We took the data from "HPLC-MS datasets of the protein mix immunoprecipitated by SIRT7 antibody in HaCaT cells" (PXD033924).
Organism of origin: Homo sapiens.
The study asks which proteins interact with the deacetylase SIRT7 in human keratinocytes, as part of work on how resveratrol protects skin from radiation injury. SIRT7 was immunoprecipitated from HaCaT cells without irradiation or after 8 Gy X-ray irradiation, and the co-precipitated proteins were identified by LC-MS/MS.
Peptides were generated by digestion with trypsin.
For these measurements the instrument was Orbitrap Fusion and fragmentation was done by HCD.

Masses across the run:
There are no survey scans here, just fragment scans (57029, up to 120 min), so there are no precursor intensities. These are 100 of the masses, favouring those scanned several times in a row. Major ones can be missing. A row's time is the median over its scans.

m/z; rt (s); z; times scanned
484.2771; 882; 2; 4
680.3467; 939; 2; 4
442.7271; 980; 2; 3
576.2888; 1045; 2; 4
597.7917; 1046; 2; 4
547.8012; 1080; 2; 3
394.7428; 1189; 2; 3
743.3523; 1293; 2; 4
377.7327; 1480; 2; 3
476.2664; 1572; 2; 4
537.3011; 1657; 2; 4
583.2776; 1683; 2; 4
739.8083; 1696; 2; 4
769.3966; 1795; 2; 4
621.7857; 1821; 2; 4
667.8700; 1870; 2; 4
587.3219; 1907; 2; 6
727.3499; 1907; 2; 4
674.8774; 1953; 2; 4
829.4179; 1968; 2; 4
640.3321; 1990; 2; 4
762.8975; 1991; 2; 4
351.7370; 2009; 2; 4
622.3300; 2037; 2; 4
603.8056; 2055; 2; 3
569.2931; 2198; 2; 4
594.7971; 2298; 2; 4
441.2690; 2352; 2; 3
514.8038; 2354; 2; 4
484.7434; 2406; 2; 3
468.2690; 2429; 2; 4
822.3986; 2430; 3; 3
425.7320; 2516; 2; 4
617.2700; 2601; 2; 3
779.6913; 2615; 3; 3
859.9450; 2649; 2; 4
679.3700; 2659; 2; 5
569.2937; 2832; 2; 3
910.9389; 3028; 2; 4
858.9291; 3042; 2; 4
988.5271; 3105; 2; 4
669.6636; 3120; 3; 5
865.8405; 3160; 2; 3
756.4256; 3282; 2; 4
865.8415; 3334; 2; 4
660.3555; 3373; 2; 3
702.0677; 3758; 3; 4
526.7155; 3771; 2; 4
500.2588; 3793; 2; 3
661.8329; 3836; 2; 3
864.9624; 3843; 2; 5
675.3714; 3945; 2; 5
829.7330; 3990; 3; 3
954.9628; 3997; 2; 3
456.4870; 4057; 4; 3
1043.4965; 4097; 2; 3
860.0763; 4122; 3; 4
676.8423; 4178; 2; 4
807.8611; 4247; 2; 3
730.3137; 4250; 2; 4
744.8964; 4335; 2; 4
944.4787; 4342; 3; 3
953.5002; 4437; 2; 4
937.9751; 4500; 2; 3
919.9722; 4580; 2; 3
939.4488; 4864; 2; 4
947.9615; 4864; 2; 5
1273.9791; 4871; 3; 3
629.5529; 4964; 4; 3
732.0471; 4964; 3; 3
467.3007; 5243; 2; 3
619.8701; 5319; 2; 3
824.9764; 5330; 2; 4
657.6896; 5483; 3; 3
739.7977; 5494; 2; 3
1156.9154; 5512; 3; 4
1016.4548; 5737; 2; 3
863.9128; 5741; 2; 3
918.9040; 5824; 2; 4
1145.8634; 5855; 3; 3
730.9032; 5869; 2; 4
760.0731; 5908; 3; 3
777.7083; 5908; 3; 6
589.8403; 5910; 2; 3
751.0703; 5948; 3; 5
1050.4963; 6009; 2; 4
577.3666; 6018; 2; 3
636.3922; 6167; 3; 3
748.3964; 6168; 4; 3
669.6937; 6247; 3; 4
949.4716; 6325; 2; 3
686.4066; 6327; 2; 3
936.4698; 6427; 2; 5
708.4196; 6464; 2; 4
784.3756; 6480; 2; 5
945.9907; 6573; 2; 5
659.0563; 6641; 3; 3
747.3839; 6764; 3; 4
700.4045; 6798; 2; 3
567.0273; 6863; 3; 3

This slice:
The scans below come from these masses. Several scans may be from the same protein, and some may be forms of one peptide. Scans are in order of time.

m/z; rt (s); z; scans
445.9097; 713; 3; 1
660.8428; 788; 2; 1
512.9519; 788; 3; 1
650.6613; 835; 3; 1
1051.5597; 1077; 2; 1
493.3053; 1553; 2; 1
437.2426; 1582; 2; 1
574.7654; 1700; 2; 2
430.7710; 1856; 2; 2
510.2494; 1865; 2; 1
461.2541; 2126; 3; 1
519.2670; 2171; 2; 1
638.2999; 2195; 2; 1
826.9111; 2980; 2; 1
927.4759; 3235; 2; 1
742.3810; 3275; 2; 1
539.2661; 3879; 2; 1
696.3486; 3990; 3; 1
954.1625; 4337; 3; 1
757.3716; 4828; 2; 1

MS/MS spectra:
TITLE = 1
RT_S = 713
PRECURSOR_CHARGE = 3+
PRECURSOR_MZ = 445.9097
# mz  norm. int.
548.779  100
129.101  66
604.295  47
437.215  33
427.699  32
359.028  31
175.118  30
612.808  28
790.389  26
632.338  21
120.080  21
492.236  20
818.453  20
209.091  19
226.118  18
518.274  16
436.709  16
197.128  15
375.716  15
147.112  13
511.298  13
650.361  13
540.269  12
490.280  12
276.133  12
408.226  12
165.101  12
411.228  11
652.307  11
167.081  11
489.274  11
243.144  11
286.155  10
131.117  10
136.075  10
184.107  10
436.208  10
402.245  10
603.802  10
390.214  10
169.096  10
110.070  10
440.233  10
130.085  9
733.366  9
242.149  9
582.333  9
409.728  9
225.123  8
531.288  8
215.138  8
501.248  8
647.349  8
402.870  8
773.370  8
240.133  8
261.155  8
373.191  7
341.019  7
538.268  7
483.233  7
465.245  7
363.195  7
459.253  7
What it could be:
1. NKFQPANKFNK (secure, 99%)
From: Pumilio homolog 3 (PUM3, Q15397)
Matched peaks:
mz,ion
147.112,y1
261.155,y2
408.226,y3
650.361,y5
818.453,y7
409.728,y7(2+)
243.144,b2
390.214,b3
518.274,b4
129.101,y1-18
130.085,y1-17
465.245,y8-17(2+)
226.118,b2-17
373.191,b3-17
501.248,b4-17
490.280,a4
440.233,p-17(3+)
120.080,Imm-F

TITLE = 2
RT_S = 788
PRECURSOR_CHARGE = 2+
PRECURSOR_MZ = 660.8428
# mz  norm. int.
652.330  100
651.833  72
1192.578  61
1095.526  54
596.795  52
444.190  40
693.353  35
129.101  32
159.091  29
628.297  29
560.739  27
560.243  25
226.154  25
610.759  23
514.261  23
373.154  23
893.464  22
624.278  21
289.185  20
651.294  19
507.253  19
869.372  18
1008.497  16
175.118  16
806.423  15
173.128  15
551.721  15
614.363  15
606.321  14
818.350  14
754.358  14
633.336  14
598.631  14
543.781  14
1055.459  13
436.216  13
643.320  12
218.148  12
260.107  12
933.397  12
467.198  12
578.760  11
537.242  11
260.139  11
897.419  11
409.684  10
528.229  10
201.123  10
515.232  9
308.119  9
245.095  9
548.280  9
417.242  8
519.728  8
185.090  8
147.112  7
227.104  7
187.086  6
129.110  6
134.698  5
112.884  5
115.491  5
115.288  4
What it could be:
1. KPSDSLSVASSSR (secure, 99%)
From: Protein FAM83B (FAM83B, Q5T0W9)
Matched peaks:
mz,ion
175.118,y1
436.216,y4
507.253,y5
606.321,y6
693.353,y7
806.423,y8
893.464,y9
1008.497,y10
1095.526,y11
1192.578,y12
596.795,y12(2+)
226.154,b2
651.833,p-18(2+)
652.330,p-17(2+)
173.128,internal SL-28
185.090,internal PS
201.123,internal SL

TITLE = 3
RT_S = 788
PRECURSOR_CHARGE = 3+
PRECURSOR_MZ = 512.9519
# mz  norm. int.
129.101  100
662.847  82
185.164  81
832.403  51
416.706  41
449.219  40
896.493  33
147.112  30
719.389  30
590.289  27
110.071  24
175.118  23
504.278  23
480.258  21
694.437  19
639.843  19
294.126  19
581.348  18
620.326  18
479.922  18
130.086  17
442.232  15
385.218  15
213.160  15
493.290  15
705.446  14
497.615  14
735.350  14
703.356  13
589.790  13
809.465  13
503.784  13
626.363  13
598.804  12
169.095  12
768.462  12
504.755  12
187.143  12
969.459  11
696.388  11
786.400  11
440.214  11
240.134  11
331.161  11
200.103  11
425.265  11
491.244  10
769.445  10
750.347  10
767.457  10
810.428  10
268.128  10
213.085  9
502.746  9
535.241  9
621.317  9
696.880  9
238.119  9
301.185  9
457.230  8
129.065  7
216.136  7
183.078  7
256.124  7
What it could be:
1. VLKQVHPDTGIS(+27.99)SK (favoured, 70%)
2. VLKQVHPDTGISS(+27.99)K (outside chance, 15%)
3. VLKQVHPDT(+27.99)GISSK (outside chance, 5%)
The doubt is over which residue is modified.
From: Histone H2B type 1-H (H2BC9, Q93079) (or a close relative)
Matched peaks for the first candidate:
mz,ion
147.112,y1
620.326,y6
735.350,y7
832.403,y8
416.706,y8(2+)
969.459,y9
598.804,y11(2+)
662.847,y12(2+)
442.232,y12(3+)
719.389,y13(2+)
213.160,b2
705.446,b6
129.101,y1-18
130.086,y1-17
216.136,y2-18
331.161,y3-18
589.790,y11-18(2+)
590.289,y11-17(2+)
185.164,a2
213.085,internal PD
493.290,internal KQVH
110.071,Imm-H

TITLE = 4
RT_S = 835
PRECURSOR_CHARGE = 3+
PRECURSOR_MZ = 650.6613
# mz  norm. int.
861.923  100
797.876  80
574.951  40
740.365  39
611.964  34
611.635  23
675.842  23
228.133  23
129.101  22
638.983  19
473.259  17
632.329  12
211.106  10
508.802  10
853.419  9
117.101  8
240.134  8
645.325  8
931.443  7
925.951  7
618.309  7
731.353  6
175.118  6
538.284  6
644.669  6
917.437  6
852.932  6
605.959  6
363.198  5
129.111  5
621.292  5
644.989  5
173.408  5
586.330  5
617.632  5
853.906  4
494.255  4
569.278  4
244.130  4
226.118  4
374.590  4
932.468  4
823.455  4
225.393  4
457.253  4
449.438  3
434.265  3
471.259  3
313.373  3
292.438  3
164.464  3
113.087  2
What it could be:
1. VQKDESSTGSLAMSTRPR (probable, 90%)
From: Nucleolar protein 8 (NOL8, Q76FK4)
Matched peaks:
mz,ion
175.118,y1
538.284,y10(2+)
632.329,y12(2+)
675.842,y13(2+)
740.365,y14(2+)
797.876,y15(2+)
861.923,y16(2+)
574.951,y16(3+)
925.951,y17(2+)
228.133,b2
471.259,b4
457.253,y8-18(2+)
731.353,y14-18(2+)
853.419,y16-17(2+)
917.437,y17-17(2+)
211.106,b2-17
644.989,p-17(3+)
244.130,internal KD
645.325,p-17(3+) 13C

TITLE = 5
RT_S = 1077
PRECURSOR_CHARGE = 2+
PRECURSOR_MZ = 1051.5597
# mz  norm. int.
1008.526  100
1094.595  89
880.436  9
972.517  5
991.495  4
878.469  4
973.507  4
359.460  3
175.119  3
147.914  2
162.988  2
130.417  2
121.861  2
What it could be: not identified

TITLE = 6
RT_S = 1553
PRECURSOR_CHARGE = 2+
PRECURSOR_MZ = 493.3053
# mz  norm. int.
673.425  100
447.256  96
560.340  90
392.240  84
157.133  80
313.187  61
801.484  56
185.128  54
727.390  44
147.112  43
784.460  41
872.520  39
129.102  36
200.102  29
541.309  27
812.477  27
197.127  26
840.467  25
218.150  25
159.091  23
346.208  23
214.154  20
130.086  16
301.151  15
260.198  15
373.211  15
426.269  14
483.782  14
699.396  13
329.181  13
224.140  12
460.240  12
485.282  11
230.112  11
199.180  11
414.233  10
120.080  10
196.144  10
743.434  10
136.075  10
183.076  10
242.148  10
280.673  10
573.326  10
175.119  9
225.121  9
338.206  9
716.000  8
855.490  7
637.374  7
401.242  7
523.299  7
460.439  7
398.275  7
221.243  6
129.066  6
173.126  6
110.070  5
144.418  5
What it could be:
1. LAQLITQAK (secure, 99%)
From: Sphingomyelin phosphodiesterase 4 (SMPD4, Q9NXE4)
Matched peaks:
mz,ion
147.112,y1
218.150,y2
346.208,y3
447.256,y4
560.340,y5
280.673,y5(2+)
673.425,y6
801.484,y7
401.242,y7(2+)
872.520,y8
185.128,b2
313.187,b3
426.269,b4
129.102,y1-18
130.086,y1-17
329.181,y3-17
784.460,y7-17
392.240,y7-18(2+)
855.490,y8-17
157.133,a2
398.275,a4
200.102,internal AQ
214.154,internal QL-28
230.112,internal TQ
242.148,internal QL
301.151,internal TQA
414.233,internal ITQA

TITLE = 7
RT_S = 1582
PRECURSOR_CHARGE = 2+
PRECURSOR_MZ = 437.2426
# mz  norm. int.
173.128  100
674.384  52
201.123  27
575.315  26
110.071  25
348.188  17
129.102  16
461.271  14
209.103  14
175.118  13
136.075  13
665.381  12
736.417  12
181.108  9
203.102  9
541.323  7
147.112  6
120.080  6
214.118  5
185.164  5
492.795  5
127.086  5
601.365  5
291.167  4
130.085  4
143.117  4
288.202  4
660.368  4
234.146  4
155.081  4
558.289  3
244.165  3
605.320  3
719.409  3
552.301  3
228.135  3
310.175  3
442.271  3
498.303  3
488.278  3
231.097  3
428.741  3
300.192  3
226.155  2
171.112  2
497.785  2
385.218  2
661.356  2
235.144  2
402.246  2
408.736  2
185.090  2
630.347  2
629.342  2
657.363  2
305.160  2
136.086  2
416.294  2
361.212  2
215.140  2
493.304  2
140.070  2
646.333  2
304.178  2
What it could be:
1. HALMVFR (secure, 98%)
From: Sphingomyelin phosphodiesterase 4 (SMPD4, Q9NXE4)
Matched peaks:
mz,ion
175.118,y1
665.381,y5
736.417,y6
209.103,b2
552.301,b5
305.160,y2-17
304.178,b3-18
181.108,a2
110.071,Imm-H
120.080,Imm-F

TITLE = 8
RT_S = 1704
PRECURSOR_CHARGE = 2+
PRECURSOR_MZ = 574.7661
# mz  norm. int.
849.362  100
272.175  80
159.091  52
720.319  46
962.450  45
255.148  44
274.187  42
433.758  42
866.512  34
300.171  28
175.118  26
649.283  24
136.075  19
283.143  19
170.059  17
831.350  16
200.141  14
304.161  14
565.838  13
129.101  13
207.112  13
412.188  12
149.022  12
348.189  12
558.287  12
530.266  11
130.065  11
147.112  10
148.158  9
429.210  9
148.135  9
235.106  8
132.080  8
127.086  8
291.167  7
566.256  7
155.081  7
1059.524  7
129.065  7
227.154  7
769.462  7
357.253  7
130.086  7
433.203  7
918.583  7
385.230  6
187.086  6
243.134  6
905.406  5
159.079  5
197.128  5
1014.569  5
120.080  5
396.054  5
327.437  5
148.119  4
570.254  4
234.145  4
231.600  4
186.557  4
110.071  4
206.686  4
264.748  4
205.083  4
What it could be:
1. WLEASEEER (secure, 99%)
From: Ribosome biogenesis protein BOP1 (BOP1, Q14137)
Matched peaks:
mz,ion
175.118,y1
304.161,y2
433.203,y3
649.283,y5
720.319,y6
849.362,y7
962.450,y8
300.171,b2
429.210,b3
831.350,y7-18
272.175,a2
566.256,p-17(2+)
243.134,internal LE
159.091,Imm-W

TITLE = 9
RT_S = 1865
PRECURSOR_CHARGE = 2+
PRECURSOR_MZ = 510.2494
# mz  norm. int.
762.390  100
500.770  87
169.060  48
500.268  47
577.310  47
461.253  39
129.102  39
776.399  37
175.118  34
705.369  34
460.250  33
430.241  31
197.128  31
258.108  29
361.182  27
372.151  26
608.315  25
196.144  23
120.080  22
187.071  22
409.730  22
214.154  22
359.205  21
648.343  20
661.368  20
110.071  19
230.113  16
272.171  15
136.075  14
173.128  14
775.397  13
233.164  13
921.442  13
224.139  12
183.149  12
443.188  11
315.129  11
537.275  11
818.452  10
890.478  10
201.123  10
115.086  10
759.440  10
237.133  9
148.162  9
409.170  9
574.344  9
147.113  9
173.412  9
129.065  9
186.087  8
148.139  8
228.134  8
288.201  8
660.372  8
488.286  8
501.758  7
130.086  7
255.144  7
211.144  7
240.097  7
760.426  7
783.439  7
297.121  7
What it could be:
1. (+42.01)-SGAGGAFASPR (secure, 99%)
From: Isoform 6 of Plectin (PLEC, Q15149-6)
Matched peaks:
mz,ion
175.118,y1
272.171,y2
359.205,y3
430.241,y4
577.310,y5
648.343,y6
705.369,y7
762.390,y8
187.071,b2
258.108,b3
315.129,b4
372.151,b5
443.188,b6
255.144,y2-17
169.060,b2-18
240.097,b3-18
297.121,b4-18
230.113,a3
186.087,internal GAG
120.080,Imm-F

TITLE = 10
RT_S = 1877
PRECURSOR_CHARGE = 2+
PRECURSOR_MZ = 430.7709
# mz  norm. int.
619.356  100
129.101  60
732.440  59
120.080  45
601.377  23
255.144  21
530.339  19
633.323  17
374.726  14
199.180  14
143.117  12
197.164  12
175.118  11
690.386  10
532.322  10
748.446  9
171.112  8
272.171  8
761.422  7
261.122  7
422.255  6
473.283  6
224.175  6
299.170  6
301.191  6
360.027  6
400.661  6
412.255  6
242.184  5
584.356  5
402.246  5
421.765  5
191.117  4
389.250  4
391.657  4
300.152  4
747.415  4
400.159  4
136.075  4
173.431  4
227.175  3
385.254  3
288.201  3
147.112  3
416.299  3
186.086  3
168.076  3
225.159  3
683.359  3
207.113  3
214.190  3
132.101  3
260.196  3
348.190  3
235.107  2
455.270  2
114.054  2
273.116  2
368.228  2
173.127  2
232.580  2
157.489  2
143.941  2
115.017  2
What it could be:
1. KLSFLPR (secure, 99%)
From: Ribosome biogenesis protein BOP1 (BOP1, Q14137)
Matched peaks:
mz,ion
175.118,y1
272.171,y2
385.254,y3
532.322,y4
619.356,y5
732.440,y6
242.184,b2
255.144,y2-17
368.228,y3-17
224.175,b2-18
225.159,b2-17
214.190,a2
421.765,p-18(2+)
422.255,p-17(2+)
207.113,internal SF-28
235.107,internal SF
348.190,internal LSF
120.080,Imm-F

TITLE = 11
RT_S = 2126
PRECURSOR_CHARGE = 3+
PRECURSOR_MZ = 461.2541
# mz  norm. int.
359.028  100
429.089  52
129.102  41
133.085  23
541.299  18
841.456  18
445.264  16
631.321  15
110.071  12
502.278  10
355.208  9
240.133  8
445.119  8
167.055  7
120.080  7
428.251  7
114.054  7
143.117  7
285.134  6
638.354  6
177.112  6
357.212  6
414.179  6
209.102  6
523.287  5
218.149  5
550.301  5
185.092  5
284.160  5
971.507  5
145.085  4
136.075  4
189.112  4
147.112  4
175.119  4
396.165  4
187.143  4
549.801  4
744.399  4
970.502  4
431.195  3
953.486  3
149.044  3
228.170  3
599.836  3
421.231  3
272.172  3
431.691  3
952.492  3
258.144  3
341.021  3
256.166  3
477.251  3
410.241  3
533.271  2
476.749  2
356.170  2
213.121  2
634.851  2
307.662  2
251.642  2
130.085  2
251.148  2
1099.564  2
What it could be:
1. (+42.01)-AAVKEPLEFHAK (secure, 99%)
From: CCAAT/enhancer-binding protein zeta (CEBPZ, Q03701)
Matched peaks:
mz,ion
147.112,y1
218.149,y2
355.208,y3
502.278,y4
251.642,y4(2+)
631.321,y5
744.399,y6
841.456,y7
421.231,y7(2+)
970.502,y8
549.801,y9(2+)
634.851,y11(2+)
114.054,b1
185.092,b2
284.160,b3
541.299,b5
638.354,b6
129.102,y1-18
130.085,y1-17
952.492,y8-18
953.486,y8-17
476.749,y8-18(2+)
523.287,b5-18
256.166,a3
356.170,internal FHA
357.212,internal VKE
396.165,internal EFH-18
414.179,internal EFH
428.251,internal AVKE
110.071,Imm-H
120.080,Imm-F
477.251,y8-18(2+) 13C
550.301,y9(2+) 13C

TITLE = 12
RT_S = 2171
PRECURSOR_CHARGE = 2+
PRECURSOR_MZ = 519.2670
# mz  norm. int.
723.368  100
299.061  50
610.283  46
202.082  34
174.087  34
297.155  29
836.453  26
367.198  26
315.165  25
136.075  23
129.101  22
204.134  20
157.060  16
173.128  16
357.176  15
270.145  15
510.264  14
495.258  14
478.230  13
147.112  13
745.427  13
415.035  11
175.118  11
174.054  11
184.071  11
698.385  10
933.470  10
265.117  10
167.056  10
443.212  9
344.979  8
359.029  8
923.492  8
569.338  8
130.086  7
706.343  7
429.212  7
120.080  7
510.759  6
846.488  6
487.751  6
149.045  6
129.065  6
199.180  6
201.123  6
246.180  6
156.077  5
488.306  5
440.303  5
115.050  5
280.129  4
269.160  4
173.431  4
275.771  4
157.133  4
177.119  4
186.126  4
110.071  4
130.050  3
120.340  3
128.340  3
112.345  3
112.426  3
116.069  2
What it could be:
1. NSILDQYGK (secure, 99%)
From: Protein ELYS (AHCTF1, Q8WYP5)
Matched peaks:
mz,ion
147.112,y1
204.134,y2
367.198,y3
495.258,y4
610.283,y5
723.368,y6
836.453,y7
923.492,y8
202.082,b2
315.165,b3
129.101,y1-18
130.086,y1-17
478.230,y4-17
706.343,y6-17
184.071,b2-18
297.155,b3-18
174.087,a2
510.264,p-18(2+)
510.759,p-17(2+)
173.128,internal SI-28
201.123,internal SI
357.176,internal LDQ
136.075,Imm-Y

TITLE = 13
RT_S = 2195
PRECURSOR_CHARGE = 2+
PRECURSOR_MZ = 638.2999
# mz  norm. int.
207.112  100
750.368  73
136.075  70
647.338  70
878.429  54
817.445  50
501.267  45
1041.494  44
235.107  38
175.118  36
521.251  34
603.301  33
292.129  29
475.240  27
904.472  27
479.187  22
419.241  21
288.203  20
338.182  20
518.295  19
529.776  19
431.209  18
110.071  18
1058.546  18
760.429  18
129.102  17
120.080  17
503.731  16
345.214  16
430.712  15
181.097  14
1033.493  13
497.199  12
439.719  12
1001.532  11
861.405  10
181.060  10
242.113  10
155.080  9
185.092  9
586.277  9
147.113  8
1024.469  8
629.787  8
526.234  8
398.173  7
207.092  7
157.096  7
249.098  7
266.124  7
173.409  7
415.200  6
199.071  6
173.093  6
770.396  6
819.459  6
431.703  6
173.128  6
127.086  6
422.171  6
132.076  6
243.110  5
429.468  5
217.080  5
What it could be:
1. SFYQFQHYR (secure, 99%)
From: Exosome RNA helicase MTR4 (MTREX, P42285)
Matched peaks:
mz,ion
175.118,y1
338.182,y2
475.240,y3
603.301,y4
750.368,y5
878.429,y6
439.719,y6(2+)
1041.494,y7
521.251,y7(2+)
235.107,b2
398.173,b3
526.234,b4
586.277,y4-17
861.405,y6-17
431.209,y6-17(2+)
1024.469,y7-17
207.112,a2
629.787,p-17(2+)
266.124,internal QH
292.129,internal YQ
110.071,Imm-H
120.080,Imm-F
136.075,Imm-Y
Another precursor seems to contribute: ESGPSGIETELR [z=2] - b2 217.080, y2 288.203, y4 518.295, y5 647.338, y7 817.445, y8 904.472, y9 1001.532, y10 1058.546

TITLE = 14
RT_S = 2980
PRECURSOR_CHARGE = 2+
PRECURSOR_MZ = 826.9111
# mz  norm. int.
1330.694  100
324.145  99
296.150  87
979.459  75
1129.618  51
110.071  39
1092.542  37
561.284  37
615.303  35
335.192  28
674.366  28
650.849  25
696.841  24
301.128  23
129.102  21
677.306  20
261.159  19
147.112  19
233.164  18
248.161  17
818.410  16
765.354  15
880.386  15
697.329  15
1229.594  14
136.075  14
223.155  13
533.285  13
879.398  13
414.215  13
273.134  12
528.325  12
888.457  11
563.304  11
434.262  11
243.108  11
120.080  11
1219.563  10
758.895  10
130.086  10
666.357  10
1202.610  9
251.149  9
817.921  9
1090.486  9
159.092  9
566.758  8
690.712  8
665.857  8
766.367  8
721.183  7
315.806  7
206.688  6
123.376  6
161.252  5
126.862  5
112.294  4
What it could be:
1. LFYHIVDSDEVSTK (secure, 99%)
From: Structural maintenance of chromosomes protein 3 (SMC3, Q9UQE7)
Matched peaks:
mz,ion
147.112,y1
248.161,y2
335.192,y3
434.262,y4
563.304,y5
765.354,y7
880.386,y8
979.459,y9
1092.542,y10
1229.594,y11
615.303,y11(2+)
696.841,y12(2+)
261.159,b2
561.284,b4
674.366,b5
888.457,b7
1219.563,b10
129.102,y1-18
130.086,y1-17
233.164,a2
533.285,a4
817.921,p-18(2+)
818.410,p-17(2+)
223.155,internal HI-28
251.149,internal HI
273.134,internal YH-28
301.128,internal YH
414.215,internal YHI
110.071,Imm-H
120.080,Imm-F
136.075,Imm-Y

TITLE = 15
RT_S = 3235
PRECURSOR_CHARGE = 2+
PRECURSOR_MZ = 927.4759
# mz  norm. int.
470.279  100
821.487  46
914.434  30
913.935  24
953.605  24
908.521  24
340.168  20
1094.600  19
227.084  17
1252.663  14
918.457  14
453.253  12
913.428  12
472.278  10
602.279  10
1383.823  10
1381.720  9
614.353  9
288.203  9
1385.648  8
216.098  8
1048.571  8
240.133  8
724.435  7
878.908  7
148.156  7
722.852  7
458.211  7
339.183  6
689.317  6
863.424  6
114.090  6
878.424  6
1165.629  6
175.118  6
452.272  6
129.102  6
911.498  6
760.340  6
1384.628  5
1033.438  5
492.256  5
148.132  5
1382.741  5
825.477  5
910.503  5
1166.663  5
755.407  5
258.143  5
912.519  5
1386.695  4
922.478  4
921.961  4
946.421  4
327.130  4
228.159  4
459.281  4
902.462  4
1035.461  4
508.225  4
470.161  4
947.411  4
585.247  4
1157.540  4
What it could be:
1. NTEKESAWSPPPIEIR (secure, 99%)
From: Protein ELYS (AHCTF1, Q8WYP5)
Matched peaks:
mz,ion
175.118,y1
288.203,y2
724.435,y6
821.487,y7
908.521,y8
1094.600,y9
1165.629,y10
1252.663,y11
1381.720,y12
755.407,y13(2+)
216.098,b2
602.279,b5
689.317,b6
760.340,b7
946.421,b8
1033.438,b9
327.130,b3-18
585.247,b5-17
508.225,b9-18(2+)
918.457,p-18(2+)

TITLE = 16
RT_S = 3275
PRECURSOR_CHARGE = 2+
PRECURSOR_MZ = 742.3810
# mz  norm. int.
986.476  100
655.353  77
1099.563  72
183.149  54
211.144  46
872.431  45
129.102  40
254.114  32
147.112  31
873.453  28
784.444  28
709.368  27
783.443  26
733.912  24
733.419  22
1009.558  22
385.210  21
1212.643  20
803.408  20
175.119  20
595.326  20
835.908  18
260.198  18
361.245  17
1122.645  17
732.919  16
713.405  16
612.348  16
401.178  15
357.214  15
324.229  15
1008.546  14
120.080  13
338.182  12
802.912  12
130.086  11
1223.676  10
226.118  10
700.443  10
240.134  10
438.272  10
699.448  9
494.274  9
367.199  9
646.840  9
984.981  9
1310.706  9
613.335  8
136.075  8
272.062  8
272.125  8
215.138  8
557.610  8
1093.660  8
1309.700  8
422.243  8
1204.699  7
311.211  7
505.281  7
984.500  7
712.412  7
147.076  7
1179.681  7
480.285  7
What it could be:
1. SSPLLNYNTGVYR (secure, 99%)
From: Protein FAM83B (FAM83B, Q5T0W9)
Matched peaks:
mz,ion
175.119,y1
338.182,y2
494.274,y4
595.326,y5
709.368,y6
872.431,y7
986.476,y8
1099.563,y9
1212.643,y10
1309.700,y11
655.353,y11(2+)
272.125,b3
385.210,b4
646.840,y11-17(2+)
254.114,b3-18
367.199,b4-18
480.285,b5-18
147.076,a2
357.214,a4
183.149,internal PL-28
211.144,internal PL
324.229,internal PLL
438.272,internal PLLN
136.075,Imm-Y
1310.706,y11 13C
Another precursor seems to contribute: REDLVVAPAGITLK [z=2] - y1 147.112, y2 260.198, y3 361.245, b3 401.178, b5 613.335, y7 699.448, b7 783.443, b10 1008.546

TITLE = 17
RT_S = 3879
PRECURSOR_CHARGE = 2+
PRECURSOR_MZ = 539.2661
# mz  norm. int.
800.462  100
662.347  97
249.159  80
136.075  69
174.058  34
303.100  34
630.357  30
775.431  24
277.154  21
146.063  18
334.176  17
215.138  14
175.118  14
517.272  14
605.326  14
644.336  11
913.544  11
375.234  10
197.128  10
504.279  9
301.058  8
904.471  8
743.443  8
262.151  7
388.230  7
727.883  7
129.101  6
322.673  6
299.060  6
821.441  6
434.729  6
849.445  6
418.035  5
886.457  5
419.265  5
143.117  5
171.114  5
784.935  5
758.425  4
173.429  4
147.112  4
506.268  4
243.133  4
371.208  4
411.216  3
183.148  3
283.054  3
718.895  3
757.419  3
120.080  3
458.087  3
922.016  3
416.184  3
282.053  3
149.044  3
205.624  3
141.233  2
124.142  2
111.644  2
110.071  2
What it could be:
1. (+42.01)-MEIGTEISR (secure, 99%)
From: Zinc finger CCCH domain-containing protein 14 (ZC3H14, Q6PJT7)
Matched peaks:
mz,ion
175.118,y1
262.151,y2
375.234,y3
504.279,y4
605.326,y5
662.347,y6
775.431,y7
904.471,y8
174.058,b1
303.100,b2
416.184,b3
644.336,y6-18
322.673,y6-18(2+)
757.419,y7-18
886.457,y8-18
146.063,a1
Another precursor seems to contribute: YLGLLENVR [z=2] - b2 277.154, b3 334.176, y3 388.230, y4 517.272, y5 630.357, y6 743.443, y7 800.462, y8 913.544

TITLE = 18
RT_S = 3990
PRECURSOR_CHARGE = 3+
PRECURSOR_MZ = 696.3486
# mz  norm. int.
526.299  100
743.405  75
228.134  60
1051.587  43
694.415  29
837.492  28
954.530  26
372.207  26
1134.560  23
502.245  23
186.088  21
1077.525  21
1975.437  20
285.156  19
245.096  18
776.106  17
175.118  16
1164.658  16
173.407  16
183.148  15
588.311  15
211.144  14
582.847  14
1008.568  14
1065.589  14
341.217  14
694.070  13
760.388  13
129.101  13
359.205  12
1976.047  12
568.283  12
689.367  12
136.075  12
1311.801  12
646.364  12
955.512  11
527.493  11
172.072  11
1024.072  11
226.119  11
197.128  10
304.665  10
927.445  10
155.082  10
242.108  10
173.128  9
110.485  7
What it could be:
1. GNLASGGPLWGPGYATTQPSR (probable, 90%)
From: Transcription factor SOX-15 (SOX15, O60248)
Matched peaks:
mz,ion
175.118,y1
359.205,y3
588.311,y5
689.367,y6
760.388,y7
1077.525,y10
1134.560,y11
172.072,b2
285.156,b3
136.075,Imm-Y

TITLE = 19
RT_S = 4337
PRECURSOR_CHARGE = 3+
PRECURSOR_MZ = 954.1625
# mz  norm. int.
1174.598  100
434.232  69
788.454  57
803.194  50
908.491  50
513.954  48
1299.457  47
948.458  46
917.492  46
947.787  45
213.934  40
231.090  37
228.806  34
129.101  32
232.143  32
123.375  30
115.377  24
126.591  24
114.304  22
What it could be:
1. KKEVNQDILENTSSVEQELQITTGR isolated at M+1 (probable, 85%)
From: Protein ELYS (AHCTF1, Q8WYP5)
Matched peaks:
mz,ion
232.143,y2
434.232,y4
788.454,y7
917.492,y8
1174.598,y10
129.101,b2(2+)

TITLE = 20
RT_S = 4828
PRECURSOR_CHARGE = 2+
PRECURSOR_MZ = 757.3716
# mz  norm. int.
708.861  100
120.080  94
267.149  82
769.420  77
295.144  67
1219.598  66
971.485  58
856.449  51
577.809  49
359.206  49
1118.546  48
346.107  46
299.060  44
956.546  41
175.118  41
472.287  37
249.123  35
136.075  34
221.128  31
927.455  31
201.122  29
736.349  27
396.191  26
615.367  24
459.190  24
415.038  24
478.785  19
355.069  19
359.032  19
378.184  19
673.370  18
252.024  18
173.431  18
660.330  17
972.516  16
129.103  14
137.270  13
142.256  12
What it could be:
1. FFTFDSPAELPSR (secure, 99%)
From: Torsin-4A (TOR4A, Q9NXH8)
Matched peaks:
mz,ion
175.118,y1
359.206,y3
472.287,y4
769.420,y7
856.449,y8
971.485,y9
1118.546,y10
1219.598,y11
295.144,b2
396.191,b3
378.184,b3-18
267.149,a2
221.128,internal FT-28
249.123,internal FT
120.080,Imm-F

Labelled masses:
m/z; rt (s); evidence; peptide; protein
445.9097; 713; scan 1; NKFQPANKFNK; PUM3
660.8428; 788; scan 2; KPSDSLSVASSSR; FAM83B
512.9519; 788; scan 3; VLKQVHPDTGIS(+27.99)SK (site uncertain); H2BC9 (or a close relative)
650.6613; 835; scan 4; VQKDESSTGSLAMSTRPR; NOL8
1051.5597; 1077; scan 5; no label; -
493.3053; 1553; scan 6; LAQLITQAK; SMPD4
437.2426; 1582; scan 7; HALMVFR; SMPD4
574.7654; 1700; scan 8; WLEASEEER; BOP1
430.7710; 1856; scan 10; KLSFLPR; BOP1
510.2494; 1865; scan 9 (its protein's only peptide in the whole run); (+42.01)-SGAGGAFASPR; PLEC (rests on one peptide)
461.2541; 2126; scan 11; (+42.01)-AAVKEPLEFHAK; CEBPZ
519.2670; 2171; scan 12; NSILDQYGK; AHCTF1
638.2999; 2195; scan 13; SFYQFQHYR; MTREX
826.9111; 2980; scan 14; LFYHIVDSDEVSTK; SMC3
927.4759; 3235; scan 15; NTEKESAWSPPPIEIR; AHCTF1
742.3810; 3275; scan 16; SSPLLNYNTGVYR; FAM83B
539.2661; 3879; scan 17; (+42.01)-MEIGTEISR; ZC3H14
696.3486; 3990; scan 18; GNLASGGPLWGPGYATTQPSR; SOX15
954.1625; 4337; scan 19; KKEVNQDILENTSSVEQELQITTGR isolated at M+1; AHCTF1
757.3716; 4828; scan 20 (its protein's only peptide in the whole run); FFTFDSPAELPSR; TOR4A (rests on one peptide)

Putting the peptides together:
- Scans 2 and 16: 2 peptides of Protein FAM83B (FAM83B, Q5T0W9). These scans cover residues 418-430 and 975-987 of its 1011 residues.
- Scans 6 and 7: 2 peptides of Sphingomyelin phosphodiesterase 4 (SMPD4, Q9NXE4). These scans cover residues 501-507 and 596-604 of its 866 residues.
- Scans 8 and 10: 2 peptides of Ribosome biogenesis protein BOP1 (BOP1, Q14137). These scans cover residues 339-345 and 515-523 of its 746 residues.
- Scans 12, 15 and 19: 3 peptides of Protein ELYS (AHCTF1, Q8WYP5). These scans cover residues 994-1002, 1815-1839 and 2204-2219 of its 2266 residues.